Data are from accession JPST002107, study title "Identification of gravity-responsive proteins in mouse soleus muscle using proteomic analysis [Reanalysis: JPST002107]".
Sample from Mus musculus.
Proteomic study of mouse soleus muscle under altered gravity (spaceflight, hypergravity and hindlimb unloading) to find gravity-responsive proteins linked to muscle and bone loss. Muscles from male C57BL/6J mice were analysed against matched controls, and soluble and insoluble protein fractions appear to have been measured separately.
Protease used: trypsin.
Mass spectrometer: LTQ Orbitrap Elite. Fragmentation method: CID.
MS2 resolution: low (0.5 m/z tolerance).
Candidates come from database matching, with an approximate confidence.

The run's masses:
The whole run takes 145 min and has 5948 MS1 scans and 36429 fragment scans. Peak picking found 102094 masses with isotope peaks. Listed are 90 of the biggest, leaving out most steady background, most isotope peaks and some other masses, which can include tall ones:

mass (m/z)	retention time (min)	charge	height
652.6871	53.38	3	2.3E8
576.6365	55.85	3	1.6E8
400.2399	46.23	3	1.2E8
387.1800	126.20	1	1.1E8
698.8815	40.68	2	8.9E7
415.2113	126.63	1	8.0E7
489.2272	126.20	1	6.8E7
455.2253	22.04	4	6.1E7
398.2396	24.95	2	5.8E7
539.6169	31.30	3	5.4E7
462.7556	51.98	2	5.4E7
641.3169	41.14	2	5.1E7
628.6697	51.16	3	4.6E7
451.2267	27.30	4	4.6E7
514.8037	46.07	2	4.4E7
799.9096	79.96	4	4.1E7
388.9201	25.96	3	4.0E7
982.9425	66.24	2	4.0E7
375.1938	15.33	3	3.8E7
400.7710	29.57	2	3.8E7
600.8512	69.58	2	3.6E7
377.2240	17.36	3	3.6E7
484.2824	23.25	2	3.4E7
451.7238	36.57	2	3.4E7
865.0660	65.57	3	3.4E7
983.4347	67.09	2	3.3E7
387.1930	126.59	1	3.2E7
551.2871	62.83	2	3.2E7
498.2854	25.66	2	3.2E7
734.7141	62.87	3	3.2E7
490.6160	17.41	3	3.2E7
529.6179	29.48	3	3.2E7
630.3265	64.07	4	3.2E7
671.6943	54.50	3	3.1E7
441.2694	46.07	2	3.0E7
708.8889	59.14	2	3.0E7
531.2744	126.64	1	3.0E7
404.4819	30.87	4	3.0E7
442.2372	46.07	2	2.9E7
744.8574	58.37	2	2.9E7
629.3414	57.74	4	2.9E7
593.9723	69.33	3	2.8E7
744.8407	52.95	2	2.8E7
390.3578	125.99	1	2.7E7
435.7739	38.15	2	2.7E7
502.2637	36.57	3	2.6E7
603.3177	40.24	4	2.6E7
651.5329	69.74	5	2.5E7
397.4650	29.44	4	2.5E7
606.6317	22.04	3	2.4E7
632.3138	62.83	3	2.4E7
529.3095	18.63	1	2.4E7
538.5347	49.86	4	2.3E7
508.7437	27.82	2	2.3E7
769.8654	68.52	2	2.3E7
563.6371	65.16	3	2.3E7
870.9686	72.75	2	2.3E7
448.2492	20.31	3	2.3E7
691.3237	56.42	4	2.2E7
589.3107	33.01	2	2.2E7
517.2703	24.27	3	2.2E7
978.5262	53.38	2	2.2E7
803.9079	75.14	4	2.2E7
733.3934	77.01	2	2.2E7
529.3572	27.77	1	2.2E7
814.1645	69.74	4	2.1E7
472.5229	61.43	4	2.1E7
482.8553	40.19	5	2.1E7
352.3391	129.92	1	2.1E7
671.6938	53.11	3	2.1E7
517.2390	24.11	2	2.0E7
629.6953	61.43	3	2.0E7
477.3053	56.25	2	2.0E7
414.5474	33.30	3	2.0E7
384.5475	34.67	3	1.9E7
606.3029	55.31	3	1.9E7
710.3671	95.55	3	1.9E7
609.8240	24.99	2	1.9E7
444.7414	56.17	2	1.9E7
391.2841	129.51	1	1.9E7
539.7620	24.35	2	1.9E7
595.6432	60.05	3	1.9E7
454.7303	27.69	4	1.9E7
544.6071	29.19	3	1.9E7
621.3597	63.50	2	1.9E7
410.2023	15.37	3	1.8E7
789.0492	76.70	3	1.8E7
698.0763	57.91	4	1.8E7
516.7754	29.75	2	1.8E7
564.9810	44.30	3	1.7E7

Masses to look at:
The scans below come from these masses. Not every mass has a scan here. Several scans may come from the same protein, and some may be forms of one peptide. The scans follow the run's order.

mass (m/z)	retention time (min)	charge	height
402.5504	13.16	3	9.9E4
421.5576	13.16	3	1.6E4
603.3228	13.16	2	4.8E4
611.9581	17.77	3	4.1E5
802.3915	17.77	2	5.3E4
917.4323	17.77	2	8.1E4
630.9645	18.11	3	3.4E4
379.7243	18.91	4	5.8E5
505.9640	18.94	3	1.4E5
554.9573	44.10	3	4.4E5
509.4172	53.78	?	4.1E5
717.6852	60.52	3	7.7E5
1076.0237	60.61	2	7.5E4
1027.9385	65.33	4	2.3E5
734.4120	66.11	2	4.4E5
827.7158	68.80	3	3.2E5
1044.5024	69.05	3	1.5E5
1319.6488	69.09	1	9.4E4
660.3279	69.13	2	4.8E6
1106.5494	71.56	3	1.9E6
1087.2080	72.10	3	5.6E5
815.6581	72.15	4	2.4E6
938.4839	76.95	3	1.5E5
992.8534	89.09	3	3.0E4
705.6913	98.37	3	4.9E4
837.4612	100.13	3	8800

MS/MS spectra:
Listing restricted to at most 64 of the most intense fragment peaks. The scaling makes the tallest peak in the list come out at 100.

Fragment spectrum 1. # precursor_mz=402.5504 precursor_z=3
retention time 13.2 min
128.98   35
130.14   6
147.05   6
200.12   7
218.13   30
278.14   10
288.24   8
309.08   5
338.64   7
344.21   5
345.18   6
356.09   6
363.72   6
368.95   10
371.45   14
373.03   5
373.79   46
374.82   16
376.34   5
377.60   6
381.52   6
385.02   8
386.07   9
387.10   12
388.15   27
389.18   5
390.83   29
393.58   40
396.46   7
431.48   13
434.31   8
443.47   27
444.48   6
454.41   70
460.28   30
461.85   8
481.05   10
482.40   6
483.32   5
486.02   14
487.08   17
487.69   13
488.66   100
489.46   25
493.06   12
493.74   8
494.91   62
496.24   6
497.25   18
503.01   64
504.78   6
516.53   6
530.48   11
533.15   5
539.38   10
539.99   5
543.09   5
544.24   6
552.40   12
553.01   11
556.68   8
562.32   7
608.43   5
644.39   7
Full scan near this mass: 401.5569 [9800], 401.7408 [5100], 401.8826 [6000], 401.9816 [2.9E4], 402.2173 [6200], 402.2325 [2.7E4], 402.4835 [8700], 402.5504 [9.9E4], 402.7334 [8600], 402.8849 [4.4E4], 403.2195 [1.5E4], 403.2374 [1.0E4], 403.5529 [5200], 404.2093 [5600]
Top hit: TKDDLAKSEAK [99%]
Identified fragments:
128.98   35 <y1-H2O+>
130.14   6 <?>
147.05   6 <y1+>
200.12   7 <?>
218.13   30 <y2+>
278.14   10 <?>
288.24   8 <?>
309.08   5 <?>
338.64   7 <?>
344.21   5 <?>
345.18   6 <b3+>
356.09   6 <?>
363.72   6 <?>
368.95   10 <?>
371.45   14 <?>
373.03   5 <?>
373.79   46 <y7++>
374.82   16 <?>
376.34   5 <?>
377.60   6 <?>
381.52   6 <?>
385.02   8 <?>
386.07   9 <?>
387.10   12 <b7++>
388.15   27 <?>
389.18   5 <?>
390.83   29 <?>
393.58   40 <?>
396.46   7 <?>
431.48   13 <y8++>
434.31   8 <y4+>
443.47   27 <?>
444.48   6 <?>
454.41   70 <?>
460.28   30 <b4+>
461.85   8 <?>
481.05   10 <?>
482.40   6 <?>
483.32   5 <?>
486.02   14 <?>
487.08   17 <?>
487.69   13 <?>
488.66   100 <y9++>
489.46   25 <?>
493.06   12 <?>
493.74   8 <?>
494.91   62 <b9++>
496.24   6 <?>
497.25   18 <?>
503.01   64 <?>
504.78   6 <?>
516.53   6 <?>
530.48   11 <b10++>
533.15   5 <?>
539.38   10 <?>
539.99   5 <?>
543.09   5 <?>
544.24   6 <?>
552.40   12 <?>
553.01   11 <y10++>
556.68   8 <?>
562.32   7 <y5+>
608.43   5 <?>
644.39   7 <b6+>

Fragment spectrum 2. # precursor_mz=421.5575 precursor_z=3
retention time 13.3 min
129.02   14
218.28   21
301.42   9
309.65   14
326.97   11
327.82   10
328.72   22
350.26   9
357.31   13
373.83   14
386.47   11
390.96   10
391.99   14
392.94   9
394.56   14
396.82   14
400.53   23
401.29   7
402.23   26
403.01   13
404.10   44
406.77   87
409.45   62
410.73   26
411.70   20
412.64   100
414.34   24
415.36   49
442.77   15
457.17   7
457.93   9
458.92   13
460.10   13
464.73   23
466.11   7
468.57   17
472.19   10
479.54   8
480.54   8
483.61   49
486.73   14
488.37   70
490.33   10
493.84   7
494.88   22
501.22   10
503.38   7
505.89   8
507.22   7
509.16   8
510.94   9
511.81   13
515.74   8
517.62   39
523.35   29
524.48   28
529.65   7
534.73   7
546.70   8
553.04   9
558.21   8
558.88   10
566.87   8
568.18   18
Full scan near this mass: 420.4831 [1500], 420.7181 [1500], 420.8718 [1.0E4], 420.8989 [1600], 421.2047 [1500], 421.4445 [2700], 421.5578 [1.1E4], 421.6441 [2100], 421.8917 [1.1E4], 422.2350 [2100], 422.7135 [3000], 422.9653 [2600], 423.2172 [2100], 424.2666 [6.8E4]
Top hit: [+57.0215]-TKDDLAKSEAK [50%]; else TKDDLAK[+57.0215]SEAK [20%]; else TK[+57.0215]DDLAKSEAK [10%]
Identified fragments, assuming the first:
129.02   14 <?>
218.28   21 <y2+>
301.42   9 <?>
309.65   14 <?>
326.97   11 <?>
327.82   10 <?>
328.72   22 <?>
350.26   9 <?>
357.31   13 <?>
373.83   14 <y7++>
386.47   11 <?>
390.96   10 <?>
391.99   14 <?>
392.94   9 <?>
394.56   14 <?>
396.82   14 <?>
400.53   23 <?>
401.29   7 <?>
402.23   26 <b3+>
403.01   13 <?>
404.10   44 <?>
406.77   87 <?>
409.45   62 <?>
410.73   26 <?>
411.70   20 <?>
412.64   100 <?>
414.34   24 <?>
415.36   49 <b7++>
442.77   15 <?>
457.17   7 <?>
457.93   9 <?>
458.92   13 <b8++>
460.10   13 <?>
464.73   23 <?>
466.11   7 <?>
468.57   17 <?>
472.19   10 <?>
479.54   8 <?>
480.54   8 <?>
483.61   49 <?>
486.73   14 <?>
488.37   70 <?>
490.33   10 <?>
493.84   7 <?>
494.88   22 <?>
501.22   10 <?>
503.38   7 <?>
505.89   8 <?>
507.22   7 <?>
509.16   8 <?>
510.94   9 <?>
511.81   13 <?>
515.74   8 <?>
517.62   39 <?>
523.35   29 <b9++>
524.48   28 <?>
529.65   7 <?>
534.73   7 <?>
546.70   8 <?>
553.04   9 <y10++>
558.21   8 <?>
558.88   10 <b10++>
566.87   8 <?>
568.18   18 <?>

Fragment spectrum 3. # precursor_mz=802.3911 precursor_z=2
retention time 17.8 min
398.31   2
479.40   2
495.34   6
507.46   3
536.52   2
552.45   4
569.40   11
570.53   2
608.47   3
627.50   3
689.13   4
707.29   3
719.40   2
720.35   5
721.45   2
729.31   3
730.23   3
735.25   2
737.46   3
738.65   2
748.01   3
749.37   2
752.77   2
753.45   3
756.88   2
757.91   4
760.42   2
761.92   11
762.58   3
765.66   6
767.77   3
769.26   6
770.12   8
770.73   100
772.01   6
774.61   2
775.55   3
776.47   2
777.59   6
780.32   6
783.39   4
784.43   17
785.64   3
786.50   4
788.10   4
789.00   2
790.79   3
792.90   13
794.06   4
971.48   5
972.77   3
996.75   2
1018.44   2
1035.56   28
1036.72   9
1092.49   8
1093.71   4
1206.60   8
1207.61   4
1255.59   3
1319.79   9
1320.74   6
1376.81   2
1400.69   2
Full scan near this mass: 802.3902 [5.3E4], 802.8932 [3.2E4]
Top hit: HQGVM[+15.9949]VGIMVGM[+15.9949]GQK [65%]; else HQGVM[+15.9949]VGIM[+15.9949]VGMGQK [25%]
Identified fragments, assuming the first:
398.31   2 <?>
479.40   2 <y4+>
495.34   6 <?>
507.46   3 <?>
536.52   2 <?>
552.45   4 <?>
569.40   11 <b5+>
570.53   2 <b5+ M+1>
608.47   3 <?>
627.50   3 <?>
689.13   4 <?>
707.29   3 <b7-H2O+>
719.40   2 <?>
720.35   5 <?>
721.45   2 <?>
729.31   3 <?>
730.23   3 <?>
735.25   2 <?>
737.46   3 <?>
738.65   2 <?>
748.01   3 <?>
749.37   2 <y7-NH3+>
752.77   2 <?>
753.45   3 <?>
756.88   2 <?>
757.91   4 <?>
760.42   2 <?>
761.92   11 <?>
762.58   3 <?>
765.66   6 <?>
767.77   3 <?>
769.26   6 <?>
770.12   8 <?>
770.73   100 <?>
772.01   6 <?>
774.61   2 <?>
775.55   3 <?>
776.47   2 <?>
777.59   6 <?>
780.32   6 <?>
783.39   4 <?>
784.43   17 <?>
785.64   3 <?>
786.50   4 <?>
788.10   4 <?>
789.00   2 <?>
790.79   3 <?>
792.90   13 <?>
794.06   4 <?>
971.48   5 <?>
972.77   3 <?>
996.75   2 <?>
1018.44   2 <y10-NH3+>
1035.56   28 <y10+>
1036.72   9 <y10+ M+1>
1092.49   8 <?>
1093.71   4 <?>
1206.60   8 <?>
1207.61   4 <?>
1255.59   3 <b12-NH3+>
1319.79   9 <?>
1320.74   6 <?>
1376.81   2 <?>
1400.69   2 <?>

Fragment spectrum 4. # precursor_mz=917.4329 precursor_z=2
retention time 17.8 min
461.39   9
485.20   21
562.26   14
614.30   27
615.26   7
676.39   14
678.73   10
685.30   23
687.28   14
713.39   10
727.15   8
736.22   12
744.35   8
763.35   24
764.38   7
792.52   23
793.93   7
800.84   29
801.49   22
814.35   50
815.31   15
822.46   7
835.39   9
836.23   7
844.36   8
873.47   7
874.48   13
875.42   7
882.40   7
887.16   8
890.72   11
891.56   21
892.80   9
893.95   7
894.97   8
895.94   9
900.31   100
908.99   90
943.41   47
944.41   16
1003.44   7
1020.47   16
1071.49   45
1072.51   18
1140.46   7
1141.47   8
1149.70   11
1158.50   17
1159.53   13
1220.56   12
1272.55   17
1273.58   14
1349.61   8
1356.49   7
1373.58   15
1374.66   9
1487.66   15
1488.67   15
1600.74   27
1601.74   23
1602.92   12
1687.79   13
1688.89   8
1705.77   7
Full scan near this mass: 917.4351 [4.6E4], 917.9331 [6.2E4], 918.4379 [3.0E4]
Top hit: RQAEEAEEQSNTNLSK [99%]
Identified fragments:
461.39   9 <y4+>
485.20   21 <b4+>
562.26   14 <y5+>
614.30   27 <b5+>
615.26   7 <b5+ M+1>
676.39   14 <y6+>
678.73   10 <?>
685.30   23 <b6+>
687.28   14 <b12++>
713.39   10 <?>
727.15   8 <?>
736.22   12 <?>
744.35   8 <b13++>
763.35   24 <y7+>
764.38   7 <y7+ M+1>
792.52   23 <?>
793.93   7 <?>
800.84   29 <b14++>
801.49   22 <?>
814.35   50 <b7+>
815.31   15 <b7+ M+1>
822.46   7 <?>
835.39   9 <?>
836.23   7 <?>
844.36   8 <b15++>
873.47   7 <y8-H2O+>
874.48   13 <y8-NH3+>
875.42   7 <y8-NH3+ M+1>
882.40   7 <?>
887.16   8 <?>
890.72   11 <?>
891.56   21 <y8+>
892.80   9 <?>
893.95   7 <?>
894.97   8 <?>
895.94   9 <?>
900.31   100 <?>
908.99   90 <?>
943.41   47 <b8+>
944.41   16 <b8+ M+1>
1003.44   7 <y9-NH3+>
1020.47   16 <y9+>
1071.49   45 <b9+>
1072.51   18 <b9+ M+1>
1140.46   7 <b10-H2O+>
1141.47   8 <b10-NH3+>
1149.70   11 <?>
1158.50   17 <b10+>
1159.53   13 <b10+ M+1>
1220.56   12 <y11+>
1272.55   17 <b11+>
1273.58   14 <b11+ M+1>
1349.61   8 <y12+>
1356.49   7 <b12-NH3+>
1373.58   15 <b12+>
1374.66   9 <b12+ M+1>
1487.66   15 <b13+>
1488.67   15 <b13+ M+1>
1600.74   27 <b14+>
1601.74   23 <b14+ M+1>
1602.92   12 <?>
1687.79   13 <b15+>
1688.89   8 <b15+ M+1>
1705.77   7 <?>

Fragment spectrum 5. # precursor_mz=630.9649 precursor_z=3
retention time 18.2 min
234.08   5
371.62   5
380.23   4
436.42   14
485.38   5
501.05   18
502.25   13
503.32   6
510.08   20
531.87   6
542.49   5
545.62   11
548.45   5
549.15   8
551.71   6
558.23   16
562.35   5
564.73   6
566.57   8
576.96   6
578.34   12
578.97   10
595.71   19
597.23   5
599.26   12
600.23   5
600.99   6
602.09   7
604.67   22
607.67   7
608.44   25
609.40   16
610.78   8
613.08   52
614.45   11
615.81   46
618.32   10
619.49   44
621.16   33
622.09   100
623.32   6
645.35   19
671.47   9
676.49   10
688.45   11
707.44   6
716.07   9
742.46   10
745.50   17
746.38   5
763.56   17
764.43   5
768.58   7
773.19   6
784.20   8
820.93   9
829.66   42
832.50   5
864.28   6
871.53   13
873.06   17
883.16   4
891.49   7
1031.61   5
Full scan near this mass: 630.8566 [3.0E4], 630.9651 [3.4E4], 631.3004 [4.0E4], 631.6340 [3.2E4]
Compared with scan 4, the neutral mass is about 57.02 Da heavier. Recurring here: that scan's y5+, y6+, y7+ and y8+. Shifted by that mass, divided by the ion's charge: scan 4's b5+ to 671.47, b6+ to 742.46, b7+ to 871.53, b12++ to 716.07, b14++ to 829.66.
Top hit: [+57.0215]-RQAEEAEEQSNTNLSK [55%]; else RQAEE[+57.0215]AEEQSNTNLSK [10%]; else RQAE[+57.0215]EAEEQSNTNLSK [5%]
Identified fragments, assuming the first:
234.08   5 <y2+>
371.62   5 <?>
380.23   4 <?>
436.42   14 <b7++>
485.38   5 <?>
501.05   18 <b8++>
502.25   13 <?>
503.32   6 <?>
510.08   20 <?>
531.87   6 <?>
542.49   5 <?>
545.62   11 <?>
548.45   5 <?>
549.15   8 <?>
551.71   6 <?>
558.23   16 <?>
562.35   5 <y5+>
564.73   6 <b9++>
566.57   8 <?>
576.96   6 <?>
578.34   12 <?>
578.97   10 <?>
595.71   19 <?>
597.23   5 <?>
599.26   12 <b10-H2O++>
600.23   5 <?>
600.99   6 <?>
602.09   7 <?>
604.67   22 <?>
607.67   7 <?>
608.44   25 <b10++>
609.40   16 <?>
610.78   8 <y11++>
613.08   52 <?>
614.45   11 <?>
615.81   46 <?>
618.32   10 <?>
619.49   44 <?>
621.16   33 <?>
622.09   100 <?>
623.32   6 <?>
645.35   19 <?>
671.47   9 <b5+>
676.49   10 <y6+>
688.45   11 <?>
707.44   6 <?>
716.07   9 <b12++>
742.46   10 <b6+>
745.50   17 <?>
746.38   5 <?>
763.56   17 <y7+>
764.43   5 <y7+ M+1>
768.58   7 <?>
773.19   6 <?>
784.20   8 <?>
820.93   9 <?>
829.66   42 <b14++>
832.50   5 <?>
864.28   6 <?>
871.53   13 <b7+>
873.06   17 <b15++>
883.16   4 <?>
891.49   7 <y8+>
1031.61   5 <?>

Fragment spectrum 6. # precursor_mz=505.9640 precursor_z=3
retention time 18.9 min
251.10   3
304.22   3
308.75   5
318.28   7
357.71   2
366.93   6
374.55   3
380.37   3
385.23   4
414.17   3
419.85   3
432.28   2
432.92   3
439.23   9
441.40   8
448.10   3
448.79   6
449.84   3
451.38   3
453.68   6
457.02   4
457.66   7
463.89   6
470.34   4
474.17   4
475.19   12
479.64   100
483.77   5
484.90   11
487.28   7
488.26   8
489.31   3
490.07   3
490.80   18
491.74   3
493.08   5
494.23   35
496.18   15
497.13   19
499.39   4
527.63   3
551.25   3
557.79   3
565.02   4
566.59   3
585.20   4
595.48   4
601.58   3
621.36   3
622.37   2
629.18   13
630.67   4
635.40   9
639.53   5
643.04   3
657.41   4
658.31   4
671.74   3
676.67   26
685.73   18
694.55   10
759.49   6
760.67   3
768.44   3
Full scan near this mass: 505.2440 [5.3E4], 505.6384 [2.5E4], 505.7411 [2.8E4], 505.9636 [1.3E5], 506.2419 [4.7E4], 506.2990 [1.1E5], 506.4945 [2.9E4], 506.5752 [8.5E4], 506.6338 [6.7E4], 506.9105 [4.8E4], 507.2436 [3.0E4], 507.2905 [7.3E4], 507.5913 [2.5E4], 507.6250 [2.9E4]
Top hit: VREIHLEHNKLK [99%]
Identified fragments:
251.10   3 <?>
304.22   3 <?>
308.75   5 <?>
318.28   7 <?>
357.71   2 <?>
366.93   6 <?>
374.55   3 <?>
380.37   3 <?>
385.23   4 <b3+>
414.17   3 <?>
419.85   3 <?>
432.28   2 <?>
432.92   3 <?>
439.23   9 <b7++>
441.40   8 <?>
448.10   3 <?>
448.79   6 <?>
449.84   3 <?>
451.38   3 <?>
453.68   6 <?>
457.02   4 <?>
457.66   7 <?>
463.89   6 <?>
470.34   4 <?>
474.17   4 <?>
475.19   12 <?>
479.64   100 <?>
483.77   5 <?>
484.90   11 <?>
487.28   7 <?>
488.26   8 <?>
489.31   3 <?>
490.07   3 <?>
490.80   18 <?>
491.74   3 <?>
493.08   5 <?>
494.23   35 <?>
496.18   15 <?>
497.13   19 <?>
499.39   4 <?>
527.63   3 <?>
551.25   3 <?>
557.79   3 <?>
565.02   4 <?>
566.59   3 <?>
585.20   4 <?>
595.48   4 <?>
601.58   3 <?>
621.36   3 <?>
622.37   2 <?>
629.18   13 <b10++>
630.67   4 <?>
635.40   9 <b5+>
639.53   5 <y5+>
643.04   3 <?>
657.41   4 <?>
658.31   4 <?>
671.74   3 <?>
676.67   26 <b11-H2O++>
685.73   18 <b11++>
694.55   10 <?>
759.49   6 <?>
760.67   3 <?>
768.44   3 <y6+>

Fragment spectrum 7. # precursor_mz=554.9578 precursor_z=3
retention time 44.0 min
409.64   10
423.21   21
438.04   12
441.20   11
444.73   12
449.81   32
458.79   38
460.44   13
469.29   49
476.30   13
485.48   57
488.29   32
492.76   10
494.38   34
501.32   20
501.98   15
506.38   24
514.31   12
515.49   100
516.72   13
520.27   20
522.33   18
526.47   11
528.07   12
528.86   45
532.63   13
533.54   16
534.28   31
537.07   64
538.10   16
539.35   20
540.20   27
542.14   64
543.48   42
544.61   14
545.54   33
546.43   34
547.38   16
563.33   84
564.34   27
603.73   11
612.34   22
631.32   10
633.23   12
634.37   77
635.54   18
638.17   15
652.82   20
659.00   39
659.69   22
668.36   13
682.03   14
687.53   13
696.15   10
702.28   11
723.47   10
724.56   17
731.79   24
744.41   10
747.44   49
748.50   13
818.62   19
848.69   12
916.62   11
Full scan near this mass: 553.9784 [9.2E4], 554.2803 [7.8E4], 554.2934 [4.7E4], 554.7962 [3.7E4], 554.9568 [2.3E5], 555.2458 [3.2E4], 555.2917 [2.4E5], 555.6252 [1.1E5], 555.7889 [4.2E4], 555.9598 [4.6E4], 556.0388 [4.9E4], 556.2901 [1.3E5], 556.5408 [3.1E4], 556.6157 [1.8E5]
Top hit: QSEKDRATLLSQMR [99%]
Identified fragments:
409.64   10 <?>
423.21   21 <?>
438.04   12 <?>
441.20   11 <?>
444.73   12 <?>
449.81   32 <?>
458.79   38 <b8++>
460.44   13 <y8++>
469.29   49 <?>
476.30   13 <?>
485.48   57 <?>
488.29   32 <?>
492.76   10 <?>
494.38   34 <?>
501.32   20 <?>
501.98   15 <?>
506.38   24 <?>
514.31   12 <?>
515.49   100 <b9++>
516.72   13 <?>
520.27   20 <?>
522.33   18 <?>
526.47   11 <?>
528.07   12 <?>
528.86   45 <?>
532.63   13 <?>
533.54   16 <?>
534.28   31 <?>
537.07   64 <?>
538.10   16 <?>
539.35   20 <?>
540.20   27 <?>
542.14   64 <?>
543.48   42 <?>
544.61   14 <?>
545.54   33 <?>
546.43   34 <?>
547.38   16 <?>
563.33   84 <?>
564.34   27 <?>
603.73   11 <?>
612.34   22 <?>
631.32   10 <?>
633.23   12 <?>
634.37   77 <y5+>
635.54   18 <y5+ M+1>
638.17   15 <?>
652.82   20 <?>
659.00   39 <?>
659.69   22 <?>
668.36   13 <?>
682.03   14 <?>
687.53   13 <?>
696.15   10 <?>
702.28   11 <?>
723.47   10 <?>
724.56   17 <y12++>
731.79   24 <?>
744.41   10 <b6+>
747.44   49 <y6+>
748.50   13 <y6+ M+1>
818.62   19 <?>
848.69   12 <?>
916.62   11 <?>

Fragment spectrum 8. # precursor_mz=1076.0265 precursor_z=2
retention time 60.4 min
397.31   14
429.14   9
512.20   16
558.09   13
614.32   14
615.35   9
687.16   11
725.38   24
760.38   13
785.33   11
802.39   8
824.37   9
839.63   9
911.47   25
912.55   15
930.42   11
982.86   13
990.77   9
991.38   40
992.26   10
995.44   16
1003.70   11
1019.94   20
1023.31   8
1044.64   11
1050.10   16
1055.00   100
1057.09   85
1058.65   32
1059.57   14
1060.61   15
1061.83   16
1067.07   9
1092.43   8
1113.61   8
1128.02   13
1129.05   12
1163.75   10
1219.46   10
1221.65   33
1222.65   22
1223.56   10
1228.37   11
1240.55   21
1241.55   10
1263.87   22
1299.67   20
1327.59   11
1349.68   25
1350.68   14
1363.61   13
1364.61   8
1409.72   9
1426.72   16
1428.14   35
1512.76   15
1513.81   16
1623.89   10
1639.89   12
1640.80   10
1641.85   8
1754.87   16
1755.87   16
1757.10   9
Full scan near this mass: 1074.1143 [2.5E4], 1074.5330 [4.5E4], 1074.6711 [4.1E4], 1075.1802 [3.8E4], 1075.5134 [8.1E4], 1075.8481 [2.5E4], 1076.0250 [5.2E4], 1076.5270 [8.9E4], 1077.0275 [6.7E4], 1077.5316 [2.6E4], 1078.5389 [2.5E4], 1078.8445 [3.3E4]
Top hit: LGPNEQYKFYSVNVDYSK [99%]
Identified fragments:
397.31   14 <y3+>
429.14   9 <?>
512.20   16 <y4+>
558.09   13 <?>
614.32   14 <?>
615.35   9 <?>
687.16   11 <?>
725.38   24 <y6+>
760.38   13 <?>
785.33   11 <b7-NH3+>
802.39   8 <b7+>
824.37   9 <y7+>
839.63   9 <?>
911.47   25 <y8+>
912.55   15 <?>
930.42   11 <b8+>
982.86   13 <?>
990.77   9 <?>
991.38   40 <y16++>
992.26   10 <?>
995.44   16 <?>
1003.70   11 <?>
1019.94   20 <?>
1023.31   8 <?>
1044.64   11 <?>
1050.10   16 <?>
1055.00   100 <?>
1057.09   85 <?>
1058.65   32 <?>
1059.57   14 <?>
1060.61   15 <b9-NH3+>
1061.83   16 <?>
1067.07   9 <precursor-H2O++>
1092.43   8 <?>
1113.61   8 <?>
1128.02   13 <?>
1129.05   12 <?>
1163.75   10 <?>
1219.46   10 <?>
1221.65   33 <y10+>
1222.65   22 <?>
1223.56   10 <?>
1228.37   11 <?>
1240.55   21 <b10+>
1241.55   10 <b10+ M+1>
1263.87   22 <?>
1299.67   20 <a11+>
1327.59   11 <b11+>
1349.68   25 <y11+>
1350.68   14 <y11+ M+1>
1363.61   13 <?>
1364.61   8 <?>
1409.72   9 <b12-NH3+>
1426.72   16 <b12+>
1428.14   35 <?>
1512.76   15 <y12+>
1513.81   16 <y12+ M+1>
1623.89   10 <?>
1639.89   12 <b14+>
1640.80   10 <y13+>
1641.85   8 <y13+ M+1>
1754.87   16 <b15+>
1755.87   16 <b15+ M+1>
1757.10   9 <?>

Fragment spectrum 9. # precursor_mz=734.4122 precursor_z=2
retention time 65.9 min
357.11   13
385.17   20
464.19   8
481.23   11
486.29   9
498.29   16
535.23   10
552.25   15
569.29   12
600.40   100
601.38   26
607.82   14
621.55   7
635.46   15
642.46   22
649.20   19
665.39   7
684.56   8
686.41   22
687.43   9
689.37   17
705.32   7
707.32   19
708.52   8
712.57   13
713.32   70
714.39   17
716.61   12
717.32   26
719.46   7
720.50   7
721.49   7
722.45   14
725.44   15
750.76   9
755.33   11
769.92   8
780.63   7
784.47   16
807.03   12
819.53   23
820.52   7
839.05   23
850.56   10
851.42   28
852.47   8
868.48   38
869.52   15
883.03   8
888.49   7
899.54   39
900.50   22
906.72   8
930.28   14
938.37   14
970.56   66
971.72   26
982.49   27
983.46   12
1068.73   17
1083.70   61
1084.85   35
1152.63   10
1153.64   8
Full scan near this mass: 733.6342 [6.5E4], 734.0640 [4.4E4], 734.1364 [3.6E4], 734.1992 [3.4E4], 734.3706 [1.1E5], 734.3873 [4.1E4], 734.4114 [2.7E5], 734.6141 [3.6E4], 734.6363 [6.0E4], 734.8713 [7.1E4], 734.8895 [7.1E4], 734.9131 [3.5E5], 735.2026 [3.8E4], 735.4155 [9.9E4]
Top hit: GNNVLADAIPITAAK [99%]
Identified fragments:
357.11   13 <a4+ or y7++>
385.17   20 <b4+>
464.19   8 <?>
481.23   11 <b5-NH3+>
486.29   9 <?>
498.29   16 <b5+>
535.23   10 <?>
552.25   15 <b6-NH3+>
569.29   12 <b6+>
600.40   100 <y6+>
601.38   26 <y6+ M+1>
607.82   14 <?>
621.55   7 <?>
635.46   15 <?>
642.46   22 <?>
649.20   19 <?>
665.39   7 <?>
684.56   8 <?>
686.41   22 <?>
687.43   9 <?>
689.37   17 <?>
705.32   7 <?>
707.32   19 <?>
708.52   8 <?>
712.57   13 <?>
713.32   70 <y7+>
714.39   17 <y7+ M+1>
716.61   12 <?>
717.32   26 <?>
719.46   7 <?>
720.50   7 <?>
721.49   7 <?>
722.45   14 <?>
725.44   15 <precursor-H2O++>
750.76   9 <?>
755.33   11 <b8+>
769.92   8 <?>
780.63   7 <?>
784.47   16 <y8+>
807.03   12 <?>
819.53   23 <?>
820.52   7 <?>
839.05   23 <?>
850.56   10 <b9-H2O+>
851.42   28 <b9-NH3+>
852.47   8 <b9-NH3+ M+1>
868.48   38 <b9+>
869.52   15 <b9+ M+1>
883.03   8 <?>
888.49   7 <?>
899.54   39 <y9+>
900.50   22 <y9+ M+1>
906.72   8 <?>
930.28   14 <?>
938.37   14 <?>
970.56   66 <y10+>
971.72   26 <y10+ M+1>
982.49   27 <?>
983.46   12 <?>
1068.73   17 <?>
1083.70   61 <y11+>
1084.85   35 <y11+ M+1>
1152.63   10 <?>
1153.64   8 <?>

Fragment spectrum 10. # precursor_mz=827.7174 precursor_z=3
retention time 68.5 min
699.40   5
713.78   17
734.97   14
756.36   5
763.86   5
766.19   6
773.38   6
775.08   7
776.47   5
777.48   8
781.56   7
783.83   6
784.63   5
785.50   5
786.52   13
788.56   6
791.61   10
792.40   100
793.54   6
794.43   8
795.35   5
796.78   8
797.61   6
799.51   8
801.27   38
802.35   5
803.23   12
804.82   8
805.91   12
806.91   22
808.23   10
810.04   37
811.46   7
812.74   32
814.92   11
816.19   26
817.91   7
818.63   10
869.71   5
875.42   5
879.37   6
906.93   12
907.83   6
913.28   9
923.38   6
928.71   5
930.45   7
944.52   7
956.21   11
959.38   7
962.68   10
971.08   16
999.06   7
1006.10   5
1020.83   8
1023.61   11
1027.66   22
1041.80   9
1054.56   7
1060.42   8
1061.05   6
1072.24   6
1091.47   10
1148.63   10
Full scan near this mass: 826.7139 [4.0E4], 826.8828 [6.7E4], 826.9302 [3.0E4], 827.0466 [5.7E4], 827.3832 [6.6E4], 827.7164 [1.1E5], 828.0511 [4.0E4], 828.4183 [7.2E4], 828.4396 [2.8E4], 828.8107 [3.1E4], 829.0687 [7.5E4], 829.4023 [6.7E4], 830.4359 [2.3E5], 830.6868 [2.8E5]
Top hit: NANQIQSDNVYK[+57.0215]DEYNSFFK [20%]; else NANQIQSDNVYKD[+57.0215]EYNSFFK [5%]
Identified fragments, assuming the first:
699.40   5 <?>
713.78   17 <?>
734.97   14 <?>
756.36   5 <b7+>
763.86   5 <?>
766.19   6 <?>
773.38   6 <?>
775.08   7 <?>
776.47   5 <?>
777.48   8 <?>
781.56   7 <?>
783.83   6 <?>
784.63   5 <?>
785.50   5 <?>
786.52   13 <?>
788.56   6 <?>
791.61   10 <?>
792.40   100 <?>
793.54   6 <?>
794.43   8 <?>
795.35   5 <?>
796.78   8 <?>
797.61   6 <?>
799.51   8 <?>
801.27   38 <?>
802.35   5 <?>
803.23   12 <?>
804.82   8 <?>
805.91   12 <y12++>
806.91   22 <?>
808.23   10 <?>
810.04   37 <?>
811.46   7 <?>
812.74   32 <?>
814.92   11 <?>
816.19   26 <?>
817.91   7 <?>
818.63   10 <?>
869.71   5 <?>
875.42   5 <?>
879.37   6 <?>
906.93   12 <y14++>
907.83   6 <?>
913.28   9 <?>
923.38   6 <?>
928.71   5 <?>
930.45   7 <?>
944.52   7 <?>
956.21   11 <?>
959.38   7 <?>
962.68   10 <?>
971.08   16 <y15++>
999.06   7 <?>
1006.10   5 <?>
1020.83   8 <?>
1023.61   11 <?>
1027.66   22 <y16++>
1041.80   9 <?>
1054.56   7 <?>
1060.42   8 <?>
1061.05   6 <?>
1072.24   6 <?>
1091.47   10 <y17++>
1148.63   10 <y18++>

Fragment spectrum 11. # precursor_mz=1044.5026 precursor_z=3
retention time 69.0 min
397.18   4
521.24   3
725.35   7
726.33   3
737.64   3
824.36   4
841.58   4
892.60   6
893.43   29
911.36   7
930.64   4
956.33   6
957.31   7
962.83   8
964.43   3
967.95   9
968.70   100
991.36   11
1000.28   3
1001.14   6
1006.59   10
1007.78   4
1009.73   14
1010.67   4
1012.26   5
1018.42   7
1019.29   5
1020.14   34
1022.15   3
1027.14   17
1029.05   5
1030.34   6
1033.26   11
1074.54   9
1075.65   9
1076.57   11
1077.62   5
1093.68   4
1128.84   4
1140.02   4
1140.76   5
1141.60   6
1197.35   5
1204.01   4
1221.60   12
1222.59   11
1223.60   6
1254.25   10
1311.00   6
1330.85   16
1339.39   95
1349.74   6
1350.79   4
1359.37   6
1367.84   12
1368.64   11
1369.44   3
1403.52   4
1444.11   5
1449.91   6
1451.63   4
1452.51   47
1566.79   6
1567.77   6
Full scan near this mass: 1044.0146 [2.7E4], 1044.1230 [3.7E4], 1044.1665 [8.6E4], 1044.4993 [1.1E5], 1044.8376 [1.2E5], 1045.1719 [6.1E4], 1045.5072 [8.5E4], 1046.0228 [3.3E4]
Against scan 8, this peptide measures about 980.45 Da heavier. Shared peaks include that scan's y3+, y6+, y8+, y10+, y11+ and y16++.
Top hit: NNPEPWNKLGPN[+0.9840]EQYKFYSVNVDYSK [55%]; else NNPEPWNKLGPNEQ[+0.9840]YKFYSVNVDYSK [25%]; else NNPEPWN[+0.9840]KLGPNEQYKFYSVNVDYSK [5%]
Identified fragments, assuming the first:
397.18   4 <y3+>
521.24   3 <?>
725.35   7 <y6+>
726.33   3 <y6+ M+1>
737.64   3 <?>
824.36   4 <?>
841.58   4 <?>
892.60   6 <?>
893.43   29 <y8-H2O+ or y22+++>
911.36   7 <y8+>
930.64   4 <?>
956.33   6 <?>
957.31   7 <?>
962.83   8 <?>
964.43   3 <?>
967.95   9 <?>
968.70   100 <y24+++>
991.36   11 <y16++>
1000.28   3 <?>
1001.14   6 <?>
1006.59   10 <y25+++>
1007.78   4 <?>
1009.73   14 <?>
1010.67   4 <?>
1012.26   5 <?>
1018.42   7 <?>
1019.29   5 <?>
1020.14   34 <y17++>
1022.15   3 <?>
1027.14   17 <?>
1029.05   5 <?>
1030.34   6 <?>
1033.26   11 <?>
1074.54   9 <y9+>
1075.65   9 <?>
1076.57   11 <y18++ or b9-NH3+>
1077.62   5 <?>
1093.68   4 <b9+>
1128.84   4 <?>
1140.02   4 <?>
1140.76   5 <y19++>
1141.60   6 <?>
1197.35   5 <?>
1204.01   4 <b20++>
1221.60   12 <y10+>
1222.59   11 <y10+ M+1>
1223.60   6 <?>
1254.25   10 <?>
1311.00   6 <?>
1330.85   16 <?>
1339.39   95 <y22++>
1349.74   6 <y11+>
1350.79   4 <y11+ M+1>
1359.37   6 <?>
1367.84   12 <?>
1368.64   11 <?>
1369.44   3 <?>
1403.52   4 <?>
1444.11   5 <?>
1449.91   6 <b24++>
1451.63   4 <?>
1452.51   47 <y24++>
1566.79   6 <?>
1567.77   6 <?>

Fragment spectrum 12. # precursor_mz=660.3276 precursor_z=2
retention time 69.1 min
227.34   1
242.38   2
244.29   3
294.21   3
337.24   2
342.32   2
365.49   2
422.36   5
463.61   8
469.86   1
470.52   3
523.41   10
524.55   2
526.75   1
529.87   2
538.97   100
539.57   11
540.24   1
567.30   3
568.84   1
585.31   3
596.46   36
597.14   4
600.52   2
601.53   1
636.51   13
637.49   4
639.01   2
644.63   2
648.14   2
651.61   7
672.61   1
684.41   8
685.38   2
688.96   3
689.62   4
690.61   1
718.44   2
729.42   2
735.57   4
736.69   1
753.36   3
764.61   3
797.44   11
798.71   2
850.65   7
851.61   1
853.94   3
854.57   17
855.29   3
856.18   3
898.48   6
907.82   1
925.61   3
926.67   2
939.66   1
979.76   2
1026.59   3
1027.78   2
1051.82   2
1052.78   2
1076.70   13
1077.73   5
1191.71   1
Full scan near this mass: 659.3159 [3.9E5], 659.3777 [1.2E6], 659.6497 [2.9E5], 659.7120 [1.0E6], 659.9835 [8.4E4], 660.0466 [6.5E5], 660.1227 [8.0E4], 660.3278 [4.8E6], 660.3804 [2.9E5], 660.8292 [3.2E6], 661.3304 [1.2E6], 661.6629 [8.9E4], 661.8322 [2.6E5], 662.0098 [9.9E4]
Top hit: GADPEDVITGAFK [99%]
Identified fragments:
227.34   1 <?>
242.38   2 <?>
244.29   3 <b3+>
294.21   3 <y2+>
337.24   2 <?>
342.32   2 <?>
365.49   2 <?>
422.36   5 <y4+>
463.61   8 <?>
469.86   1 <?>
470.52   3 <?>
523.41   10 <y5+>
524.55   2 <y5+ M+1>
526.75   1 <?>
529.87   2 <y10-H2O++>
538.97   100 <y10++>
539.57   11 <?>
540.24   1 <?>
567.30   3 <b6-H2O+>
568.84   1 <?>
585.31   3 <b6+>
596.46   36 <y11++>
597.14   4 <?>
600.52   2 <?>
601.53   1 <?>
636.51   13 <y6+>
637.49   4 <y6+ M+1>
639.01   2 <?>
644.63   2 <?>
648.14   2 <?>
651.61   7 <precursor-H2O++>
672.61   1 <?>
684.41   8 <b7+>
685.38   2 <b7+ M+1>
688.96   3 <?>
689.62   4 <?>
690.61   1 <?>
718.44   2 <?>
729.42   2 <?>
735.57   4 <y7+>
736.69   1 <y7+ M+1>
753.36   3 <?>
764.61   3 <?>
797.44   11 <b8+>
798.71   2 <?>
850.65   7 <y8+>
851.61   1 <y8+ M+1>
853.94   3 <?>
854.57   17 <?>
855.29   3 <?>
856.18   3 <?>
898.48   6 <b9+>
907.82   1 <?>
925.61   3 <?>
926.67   2 <?>
939.66   1 <?>
979.76   2 <?>
1026.59   3 <b11+>
1027.78   2 <b11+ M+1>
1051.82   2 <?>
1052.78   2 <?>
1076.70   13 <y10+>
1077.73   5 <y10+ M+1>
1191.71   1 <?>

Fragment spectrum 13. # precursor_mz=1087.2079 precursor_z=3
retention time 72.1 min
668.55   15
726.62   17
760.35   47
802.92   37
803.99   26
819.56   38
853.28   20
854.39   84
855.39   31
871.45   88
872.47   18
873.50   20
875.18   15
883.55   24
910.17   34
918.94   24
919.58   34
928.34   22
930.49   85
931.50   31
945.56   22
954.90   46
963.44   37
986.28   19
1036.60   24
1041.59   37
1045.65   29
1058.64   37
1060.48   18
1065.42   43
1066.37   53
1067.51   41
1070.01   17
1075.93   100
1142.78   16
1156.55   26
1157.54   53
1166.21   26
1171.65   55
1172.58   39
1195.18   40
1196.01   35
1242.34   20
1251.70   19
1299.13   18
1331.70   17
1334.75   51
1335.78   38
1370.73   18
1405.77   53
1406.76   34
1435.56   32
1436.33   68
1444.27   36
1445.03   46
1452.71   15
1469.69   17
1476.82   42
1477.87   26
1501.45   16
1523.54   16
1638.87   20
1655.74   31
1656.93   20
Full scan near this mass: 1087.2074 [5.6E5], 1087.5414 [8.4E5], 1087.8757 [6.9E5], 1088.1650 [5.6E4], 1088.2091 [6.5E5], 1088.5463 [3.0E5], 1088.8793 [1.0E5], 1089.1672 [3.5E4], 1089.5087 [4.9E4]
Top hit: QREEQAEPDGTEVADKAAYLQGLNSADLLK [90%]
Identified fragments:
668.55   15 <?>
726.62   17 <y21+++ or b13-H2O++>
760.35   47 <y7+>
802.92   37 <y15++>
803.99   26 <?>
819.56   38 <?>
853.28   20 <?>
854.39   84 <b7-NH3+>
855.39   31 <b7-NH3+ M+1>
871.45   88 <b7+>
872.47   18 <b7+ M+1>
873.50   20 <y8+>
875.18   15 <?>
883.55   24 <b16-H2O++>
910.17   34 <?>
918.94   24 <?>
919.58   34 <?>
928.34   22 <b17++>
930.49   85 <y9+>
931.50   31 <y9+ M+1>
945.56   22 <y18++>
954.90   46 <?>
963.44   37 <b18++ or b27+++>
986.28   19 <?>
1036.60   24 <?>
1041.59   37 <?>
1045.65   29 <?>
1058.64   37 <y10+>
1060.48   18 <y20++>
1065.42   43 <b9-H2O+>
1066.37   53 <?>
1067.51   41 <?>
1070.01   17 <?>
1075.93   100 <?>
1142.78   16 <?>
1156.55   26 <b21-H2O++>
1157.54   53 <?>
1166.21   26 <?>
1171.65   55 <y11+>
1172.58   39 <y11+ M+1>
1195.18   40 <y23++>
1196.01   35 <?>
1242.34   20 <?>
1251.70   19 <?>
1299.13   18 <?>
1331.70   17 <?>
1334.75   51 <y12+>
1335.78   38 <y12+ M+1>
1370.73   18 <b12+>
1405.77   53 <y13+>
1406.76   34 <y13+ M+1>
1435.56   32 <?>
1436.33   68 <?>
1444.27   36 <b27++>
1445.03   46 <?>
1452.71   15 <b13-NH3+>
1469.69   17 <b13+>
1476.82   42 <y14+>
1477.87   26 <y14+ M+1>
1501.45   16 <?>
1523.54   16 <?>
1638.87   20 <?>
1655.74   31 <b15+>
1656.93   20 <b15+ M+1>

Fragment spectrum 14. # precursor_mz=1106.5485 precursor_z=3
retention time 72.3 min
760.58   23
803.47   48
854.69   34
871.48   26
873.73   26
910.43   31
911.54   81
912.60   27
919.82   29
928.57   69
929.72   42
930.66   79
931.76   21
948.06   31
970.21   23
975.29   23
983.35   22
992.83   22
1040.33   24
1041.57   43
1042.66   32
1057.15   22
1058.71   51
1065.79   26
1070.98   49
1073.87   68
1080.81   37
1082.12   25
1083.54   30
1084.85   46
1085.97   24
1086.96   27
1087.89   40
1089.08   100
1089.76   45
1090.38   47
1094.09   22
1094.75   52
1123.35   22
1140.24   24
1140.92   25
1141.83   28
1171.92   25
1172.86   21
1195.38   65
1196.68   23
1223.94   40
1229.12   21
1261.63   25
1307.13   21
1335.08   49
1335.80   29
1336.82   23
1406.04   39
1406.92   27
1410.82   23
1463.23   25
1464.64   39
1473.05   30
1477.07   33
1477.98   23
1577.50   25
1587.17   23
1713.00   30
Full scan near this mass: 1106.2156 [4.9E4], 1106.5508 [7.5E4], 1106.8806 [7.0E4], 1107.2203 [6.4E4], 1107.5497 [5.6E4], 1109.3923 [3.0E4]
Top hit: no confident match

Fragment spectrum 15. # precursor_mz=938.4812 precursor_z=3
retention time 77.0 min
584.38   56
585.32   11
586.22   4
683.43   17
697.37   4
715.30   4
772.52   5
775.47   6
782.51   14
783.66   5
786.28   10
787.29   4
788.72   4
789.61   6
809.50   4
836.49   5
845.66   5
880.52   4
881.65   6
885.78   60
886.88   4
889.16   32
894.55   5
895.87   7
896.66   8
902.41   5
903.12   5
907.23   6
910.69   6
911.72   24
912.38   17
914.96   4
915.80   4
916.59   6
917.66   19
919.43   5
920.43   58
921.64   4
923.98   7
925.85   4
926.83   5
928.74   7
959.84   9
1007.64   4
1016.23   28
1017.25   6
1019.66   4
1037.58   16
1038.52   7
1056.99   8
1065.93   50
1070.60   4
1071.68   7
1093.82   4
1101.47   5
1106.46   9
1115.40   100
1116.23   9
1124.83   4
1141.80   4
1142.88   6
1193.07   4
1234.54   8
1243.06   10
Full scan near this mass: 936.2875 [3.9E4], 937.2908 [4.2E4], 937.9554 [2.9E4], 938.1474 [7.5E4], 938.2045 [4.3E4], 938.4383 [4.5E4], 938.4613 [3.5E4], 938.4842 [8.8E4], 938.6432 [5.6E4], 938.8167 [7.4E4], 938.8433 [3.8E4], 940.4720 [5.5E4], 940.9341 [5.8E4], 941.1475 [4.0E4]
Top hit: HGLSDPSEITPPIQAQ[+0.9840]DMIVVPSAPGR [50%]; else HGLSDPSEITPPIQ[+0.9840]AQDMIVVPSAPGR [25%]
Identified fragments, assuming the first:
584.38   56 <y6+>
585.32   11 <y6+ M+1>
586.22   4 <?>
683.43   17 <y7+>
697.37   4 <?>
715.30   4 <?>
772.52   5 <b15++>
775.47   6 <?>
782.51   14 <y8+>
783.66   5 <y8+ M+1>
786.28   10 <?>
787.29   4 <?>
788.72   4 <?>
789.61   6 <?>
809.50   4 <?>
836.49   5 <?>
845.66   5 <?>
880.52   4 <?>
881.65   6 <?>
885.78   60 <?>
886.88   4 <?>
889.16   32 <y17++>
894.55   5 <b17++>
895.87   7 <?>
896.66   8 <?>
902.41   5 <?>
903.12   5 <?>
907.23   6 <?>
910.69   6 <?>
911.72   24 <?>
912.38   17 <?>
914.96   4 <?>
915.80   4 <?>
916.59   6 <?>
917.66   19 <?>
919.43   5 <?>
920.43   58 <?>
921.64   4 <?>
923.98   7 <?>
925.85   4 <?>
926.83   5 <?>
928.74   7 <?>
959.84   9 <b18++>
1007.64   4 <?>
1016.23   28 <?>
1017.25   6 <?>
1019.66   4 <?>
1037.58   16 <b10+>
1038.52   7 <b10+ M+1>
1056.99   8 <b20-H2O++>
1065.93   50 <b20++>
1070.60   4 <?>
1071.68   7 <?>
1093.82   4 <?>
1101.47   5 <?>
1106.46   9 <?>
1115.40   100 <b21++>
1116.23   9 <?>
1124.83   4 <?>
1141.80   4 <y11+>
1142.88   6 <?>
1193.07   4 <?>
1234.54   8 <?>
1243.06   10 <b24++>

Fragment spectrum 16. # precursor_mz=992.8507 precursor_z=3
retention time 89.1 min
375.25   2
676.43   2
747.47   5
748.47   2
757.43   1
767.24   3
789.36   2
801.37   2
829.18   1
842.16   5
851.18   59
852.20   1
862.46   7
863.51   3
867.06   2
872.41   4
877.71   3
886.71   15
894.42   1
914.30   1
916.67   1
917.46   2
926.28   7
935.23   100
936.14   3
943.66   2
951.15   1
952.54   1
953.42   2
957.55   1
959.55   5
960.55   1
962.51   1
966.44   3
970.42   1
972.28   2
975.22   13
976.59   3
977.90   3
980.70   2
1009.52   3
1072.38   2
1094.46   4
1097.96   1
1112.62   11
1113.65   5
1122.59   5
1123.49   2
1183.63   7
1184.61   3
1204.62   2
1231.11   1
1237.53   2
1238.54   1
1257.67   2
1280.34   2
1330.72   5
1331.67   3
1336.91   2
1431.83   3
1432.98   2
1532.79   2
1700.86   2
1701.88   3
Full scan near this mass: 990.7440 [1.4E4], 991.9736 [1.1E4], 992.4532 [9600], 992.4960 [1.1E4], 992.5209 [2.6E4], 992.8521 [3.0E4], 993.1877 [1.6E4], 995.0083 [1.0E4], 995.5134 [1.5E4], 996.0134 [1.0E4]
Top hit: SHNTEPGLVLTLGQ[+0.9840]GDVGQLGLGESVLER [45%]; else SHNTEPGLVLTLGQGDVGQLGLGESVLER isolated at M+1 [15%]; else SHNTEPGLVLTLGQGDVGQ[+0.9840]LGLGESVLER [15%]; else SHN[+0.9840]TEPGLVLTLGQGDVGQLGLGESVLER [5%]
Identified fragments, assuming the first:
375.25   2 <?>
676.43   2 <?>
747.47   5 <?>
748.47   2 <?>
757.43   1 <?>
767.24   3 <?>
789.36   2 <?>
801.37   2 <?>
829.18   1 <?>
842.16   5 <?>
851.18   59 <b17-H2O++>
852.20   1 <?>
862.46   7 <?>
863.51   3 <?>
867.06   2 <?>
872.41   4 <?>
877.71   3 <?>
886.71   15 <?>
894.42   1 <?>
914.30   1 <?>
916.67   1 <?>
917.46   2 <?>
926.28   7 <?>
935.23   100 <b9+>
936.14   3 <b9+ M+1>
943.66   2 <?>
951.15   1 <?>
952.54   1 <?>
953.42   2 <?>
957.55   1 <?>
959.55   5 <y9+>
960.55   1 <y9+ M+1>
962.51   1 <?>
966.44   3 <?>
970.42   1 <?>
972.28   2 <?>
975.22   13 <?>
976.59   3 <?>
977.90   3 <?>
980.70   2 <?>
1009.52   3 <b20++>
1072.38   2 <?>
1094.46   4 <b22++>
1097.96   1 <?>
1112.62   11 <?>
1113.65   5 <?>
1122.59   5 <?>
1123.49   2 <?>
1183.63   7 <y11-NH3+>
1184.61   3 <y11-NH3+ M+1>
1204.62   2 <?>
1231.11   1 <?>
1237.53   2 <?>
1238.54   1 <?>
1257.67   2 <y12+>
1280.34   2 <?>
1330.72   5 <?>
1331.67   3 <?>
1336.91   2 <?>
1431.83   3 <?>
1432.98   2 <?>
1532.79   2 <?>
1700.86   2 <?>
1701.88   3 <b17-H2O+>

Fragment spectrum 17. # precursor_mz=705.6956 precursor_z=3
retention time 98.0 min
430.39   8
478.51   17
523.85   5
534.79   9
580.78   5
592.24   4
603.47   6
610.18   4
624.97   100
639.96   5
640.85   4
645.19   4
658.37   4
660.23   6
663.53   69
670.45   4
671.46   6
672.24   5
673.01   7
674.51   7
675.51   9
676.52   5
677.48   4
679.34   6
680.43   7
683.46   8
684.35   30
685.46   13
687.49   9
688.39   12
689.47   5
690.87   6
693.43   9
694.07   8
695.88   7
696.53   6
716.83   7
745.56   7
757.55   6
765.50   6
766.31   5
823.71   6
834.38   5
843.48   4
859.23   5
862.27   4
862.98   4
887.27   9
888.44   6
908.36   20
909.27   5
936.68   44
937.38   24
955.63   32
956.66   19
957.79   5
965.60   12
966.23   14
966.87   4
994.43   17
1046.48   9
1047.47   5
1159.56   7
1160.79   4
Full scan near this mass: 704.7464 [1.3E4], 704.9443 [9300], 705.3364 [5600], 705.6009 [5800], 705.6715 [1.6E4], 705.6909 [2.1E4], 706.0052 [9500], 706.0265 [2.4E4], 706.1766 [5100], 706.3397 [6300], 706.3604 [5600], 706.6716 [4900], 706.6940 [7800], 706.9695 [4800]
Top hit: not identified

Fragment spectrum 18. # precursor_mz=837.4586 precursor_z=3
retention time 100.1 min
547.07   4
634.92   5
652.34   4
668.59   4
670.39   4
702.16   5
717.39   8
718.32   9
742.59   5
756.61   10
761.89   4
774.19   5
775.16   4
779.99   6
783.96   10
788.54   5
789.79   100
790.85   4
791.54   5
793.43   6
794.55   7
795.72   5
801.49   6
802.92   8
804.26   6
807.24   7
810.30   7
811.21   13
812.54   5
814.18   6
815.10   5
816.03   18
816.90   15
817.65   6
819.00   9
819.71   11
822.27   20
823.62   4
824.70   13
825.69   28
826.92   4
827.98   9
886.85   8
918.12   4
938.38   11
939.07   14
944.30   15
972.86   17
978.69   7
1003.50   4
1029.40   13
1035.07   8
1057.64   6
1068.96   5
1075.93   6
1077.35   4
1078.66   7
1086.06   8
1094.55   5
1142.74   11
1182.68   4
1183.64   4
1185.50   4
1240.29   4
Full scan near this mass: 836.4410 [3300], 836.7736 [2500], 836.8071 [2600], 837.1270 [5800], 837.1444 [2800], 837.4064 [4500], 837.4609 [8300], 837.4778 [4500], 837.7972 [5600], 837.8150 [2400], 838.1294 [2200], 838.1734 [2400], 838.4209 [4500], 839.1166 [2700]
Top hit: ENDFKGLTSLYALILNNNKLTK isolated at M+1 [30%]; else EN[+0.9840]DFKGLTSLYALILNNNKLTK [20%]
Identified fragments, assuming the first:
547.07   4 <?>
634.92   5 <b11++>
652.34   4 <?>
668.59   4 <?>
670.39   4 <b12++>
702.16   5 <?>
717.39   8 <y6+>
718.32   9 <?>
742.59   5 <?>
756.61   10 <?>
761.89   4 <?>
774.19   5 <?>
775.16   4 <?>
779.99   6 <?>
783.96   10 <?>
788.54   5 <?>
789.79   100 <?>
790.85   4 <?>
791.54   5 <?>
793.43   6 <?>
794.55   7 <?>
795.72   5 <?>
801.49   6 <?>
802.92   8 <y14++>
804.26   6 <b7+>
807.24   7 <?>
810.30   7 <?>
811.21   13 <?>
812.54   5 <?>
814.18   6 <?>
815.10   5 <?>
816.03   18 <?>
816.90   15 <?>
817.65   6 <?>
819.00   9 <?>
819.71   11 <?>
822.27   20 <?>
823.62   4 <?>
824.70   13 <?>
825.69   28 <?>
826.92   4 <?>
827.98   9 <?>
886.85   8 <?>
918.12   4 <?>
938.38   11 <y17++>
939.07   14 <?>
944.30   15 <?>
972.86   17 <?>
978.69   7 <?>
1003.50   4 <?>
1029.40   13 <?>
1035.07   8 <?>
1057.64   6 <y9+>
1068.96   5 <?>
1075.93   6 <?>
1077.35   4 <?>
1078.66   7 <?>
1086.06   8 <?>
1094.55   5 <?>
1142.74   11 <?>
1182.68   4 <?>
1183.64   4 <?>
1185.50   4 <?>
1240.29   4 <?>

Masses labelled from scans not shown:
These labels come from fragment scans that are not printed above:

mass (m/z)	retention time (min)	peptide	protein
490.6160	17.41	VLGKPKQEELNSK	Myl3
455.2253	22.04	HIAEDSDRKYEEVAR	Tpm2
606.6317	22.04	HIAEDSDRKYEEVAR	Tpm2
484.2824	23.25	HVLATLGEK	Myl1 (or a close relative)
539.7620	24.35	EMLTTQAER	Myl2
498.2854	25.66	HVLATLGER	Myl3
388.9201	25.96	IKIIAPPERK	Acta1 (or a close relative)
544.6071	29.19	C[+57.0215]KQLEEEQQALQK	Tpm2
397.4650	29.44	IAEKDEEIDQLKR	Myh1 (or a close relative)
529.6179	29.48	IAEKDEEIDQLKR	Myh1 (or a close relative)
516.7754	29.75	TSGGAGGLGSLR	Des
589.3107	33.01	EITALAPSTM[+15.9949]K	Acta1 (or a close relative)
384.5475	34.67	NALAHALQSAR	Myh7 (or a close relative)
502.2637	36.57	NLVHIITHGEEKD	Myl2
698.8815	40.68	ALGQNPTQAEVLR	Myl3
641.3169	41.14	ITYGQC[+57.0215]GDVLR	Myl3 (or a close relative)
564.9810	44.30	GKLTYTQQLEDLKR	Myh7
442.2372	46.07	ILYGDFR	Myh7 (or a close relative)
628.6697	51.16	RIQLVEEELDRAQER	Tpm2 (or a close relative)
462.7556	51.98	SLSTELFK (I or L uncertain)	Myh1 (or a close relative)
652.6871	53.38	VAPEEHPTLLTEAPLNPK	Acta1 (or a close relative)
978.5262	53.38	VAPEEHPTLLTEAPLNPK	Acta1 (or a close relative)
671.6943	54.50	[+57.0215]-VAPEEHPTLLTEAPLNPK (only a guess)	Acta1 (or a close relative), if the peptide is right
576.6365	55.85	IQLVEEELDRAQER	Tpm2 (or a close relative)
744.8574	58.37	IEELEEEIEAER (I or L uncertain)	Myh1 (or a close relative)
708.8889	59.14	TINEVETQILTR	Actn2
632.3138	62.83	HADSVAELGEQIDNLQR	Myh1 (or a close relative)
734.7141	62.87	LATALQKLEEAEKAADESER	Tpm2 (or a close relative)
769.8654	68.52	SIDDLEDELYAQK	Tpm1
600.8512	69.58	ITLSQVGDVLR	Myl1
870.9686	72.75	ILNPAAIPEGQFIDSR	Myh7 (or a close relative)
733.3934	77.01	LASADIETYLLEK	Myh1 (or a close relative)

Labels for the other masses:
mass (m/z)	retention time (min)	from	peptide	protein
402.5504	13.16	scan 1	TKDDLAKSEAK	Myh2
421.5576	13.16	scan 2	[+57.0215]-TKDDLAKSEAK (only a guess)	Myh2, if the peptide is right
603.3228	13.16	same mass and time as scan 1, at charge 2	TKDDLAKSEAK	Myh2
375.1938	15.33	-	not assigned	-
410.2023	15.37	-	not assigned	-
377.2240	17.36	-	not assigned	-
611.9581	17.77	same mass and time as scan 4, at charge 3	RQAEEAEEQSNTNLSK	Myh2
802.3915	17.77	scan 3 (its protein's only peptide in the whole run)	HQGVM[+15.9949]VGIMVGM[+15.9949]GQK (site uncertain)	Actg1 (rests on one peptide)
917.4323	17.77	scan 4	RQAEEAEEQSNTNLSK	Myh2
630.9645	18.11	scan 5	[+57.0215]-RQAEEAEEQSNTNLSK (uncertain)	Myh2, if the peptide is right
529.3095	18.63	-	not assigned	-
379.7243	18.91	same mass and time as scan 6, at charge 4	VREIHLEHNKLK	Aspn
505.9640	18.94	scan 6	VREIHLEHNKLK	Aspn
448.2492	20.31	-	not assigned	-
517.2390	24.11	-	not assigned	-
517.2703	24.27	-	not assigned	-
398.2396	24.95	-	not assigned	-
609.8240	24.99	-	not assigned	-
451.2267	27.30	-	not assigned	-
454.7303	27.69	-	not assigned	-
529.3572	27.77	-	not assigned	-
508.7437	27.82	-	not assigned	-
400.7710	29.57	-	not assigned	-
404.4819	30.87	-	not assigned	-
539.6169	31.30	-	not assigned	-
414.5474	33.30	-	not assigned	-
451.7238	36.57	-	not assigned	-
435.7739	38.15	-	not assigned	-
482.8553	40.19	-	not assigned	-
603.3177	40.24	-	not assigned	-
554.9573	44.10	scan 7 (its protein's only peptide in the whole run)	QSEKDRATLLSQMR	Pcnt (rests on one peptide)
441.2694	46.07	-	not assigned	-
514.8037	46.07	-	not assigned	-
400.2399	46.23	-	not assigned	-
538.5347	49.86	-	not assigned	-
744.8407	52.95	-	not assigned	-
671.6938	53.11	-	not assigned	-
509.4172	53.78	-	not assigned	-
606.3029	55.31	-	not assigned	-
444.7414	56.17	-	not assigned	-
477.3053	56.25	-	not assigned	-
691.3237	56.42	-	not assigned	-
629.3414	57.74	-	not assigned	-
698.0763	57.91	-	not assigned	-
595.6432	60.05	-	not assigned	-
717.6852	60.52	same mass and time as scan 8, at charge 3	LGPNEQYKFYSVNVDYSK	Ndufa4
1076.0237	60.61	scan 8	LGPNEQYKFYSVNVDYSK	Ndufa4
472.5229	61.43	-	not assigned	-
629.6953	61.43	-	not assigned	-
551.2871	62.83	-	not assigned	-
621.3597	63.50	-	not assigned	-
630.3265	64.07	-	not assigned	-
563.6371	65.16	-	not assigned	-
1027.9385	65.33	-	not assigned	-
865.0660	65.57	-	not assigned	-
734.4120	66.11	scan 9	GNNVLADAIPITAAK	Neb
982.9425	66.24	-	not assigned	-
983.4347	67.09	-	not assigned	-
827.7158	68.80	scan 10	NANQIQSDNVYK[+57.0215]DEYNSFFK (only a guess)	Neb, if the peptide is right
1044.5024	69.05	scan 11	NNPEPWNKLGPN[+0.9840]EQYKFYSVNVDYSK (site uncertain)	Ndufa4
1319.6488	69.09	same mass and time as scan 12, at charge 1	GADPEDVITGAFK	Myl11
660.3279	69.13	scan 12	GADPEDVITGAFK	Myl11
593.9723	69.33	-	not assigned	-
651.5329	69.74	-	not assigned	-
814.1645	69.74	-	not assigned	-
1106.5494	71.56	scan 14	not assigned	-
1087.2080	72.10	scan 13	QREEQAEPDGTEVADKAAYLQGLNSADLLK	Myh2
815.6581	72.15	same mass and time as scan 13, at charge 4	QREEQAEPDGTEVADKAAYLQGLNSADLLK	Myh2
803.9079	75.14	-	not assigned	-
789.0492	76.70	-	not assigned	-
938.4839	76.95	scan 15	HGLSDPSEITPPIQAQ[+0.9840]DMIVVPSAPGR (uncertain)	Myom2, if the peptide is right
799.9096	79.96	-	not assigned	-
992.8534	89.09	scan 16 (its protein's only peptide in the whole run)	SHNTEPGLVLTLGQ[+0.9840]GDVGQLGLGESVLER (only a guess)	Rcc1, if the peptide is right (rests on one peptide)
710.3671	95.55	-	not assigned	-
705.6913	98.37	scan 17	not assigned	-
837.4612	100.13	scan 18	ENDFKGLTSLYALILNNNKLTK isolated at M+1 (only a guess)	Aspn, if the peptide is right
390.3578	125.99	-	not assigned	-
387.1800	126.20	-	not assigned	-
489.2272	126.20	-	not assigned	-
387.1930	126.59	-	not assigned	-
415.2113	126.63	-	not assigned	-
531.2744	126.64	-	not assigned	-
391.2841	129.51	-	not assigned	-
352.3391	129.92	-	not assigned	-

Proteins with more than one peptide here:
- Scans 1, 4 and 13: 3 peptides of Myosin-2 (Myh2, G3UW82). These scans cover residues 371-400, 866-876 and 1887-1902 of its 1942 residues. Scans 2 and 5 may belong here too.
- Scans 8 and 11: 2 peptides of Cytochrome c oxidase subunit NDUFA4 (Ndufa4, Q62425). These scans cover residues 49-74 of its 82 residues.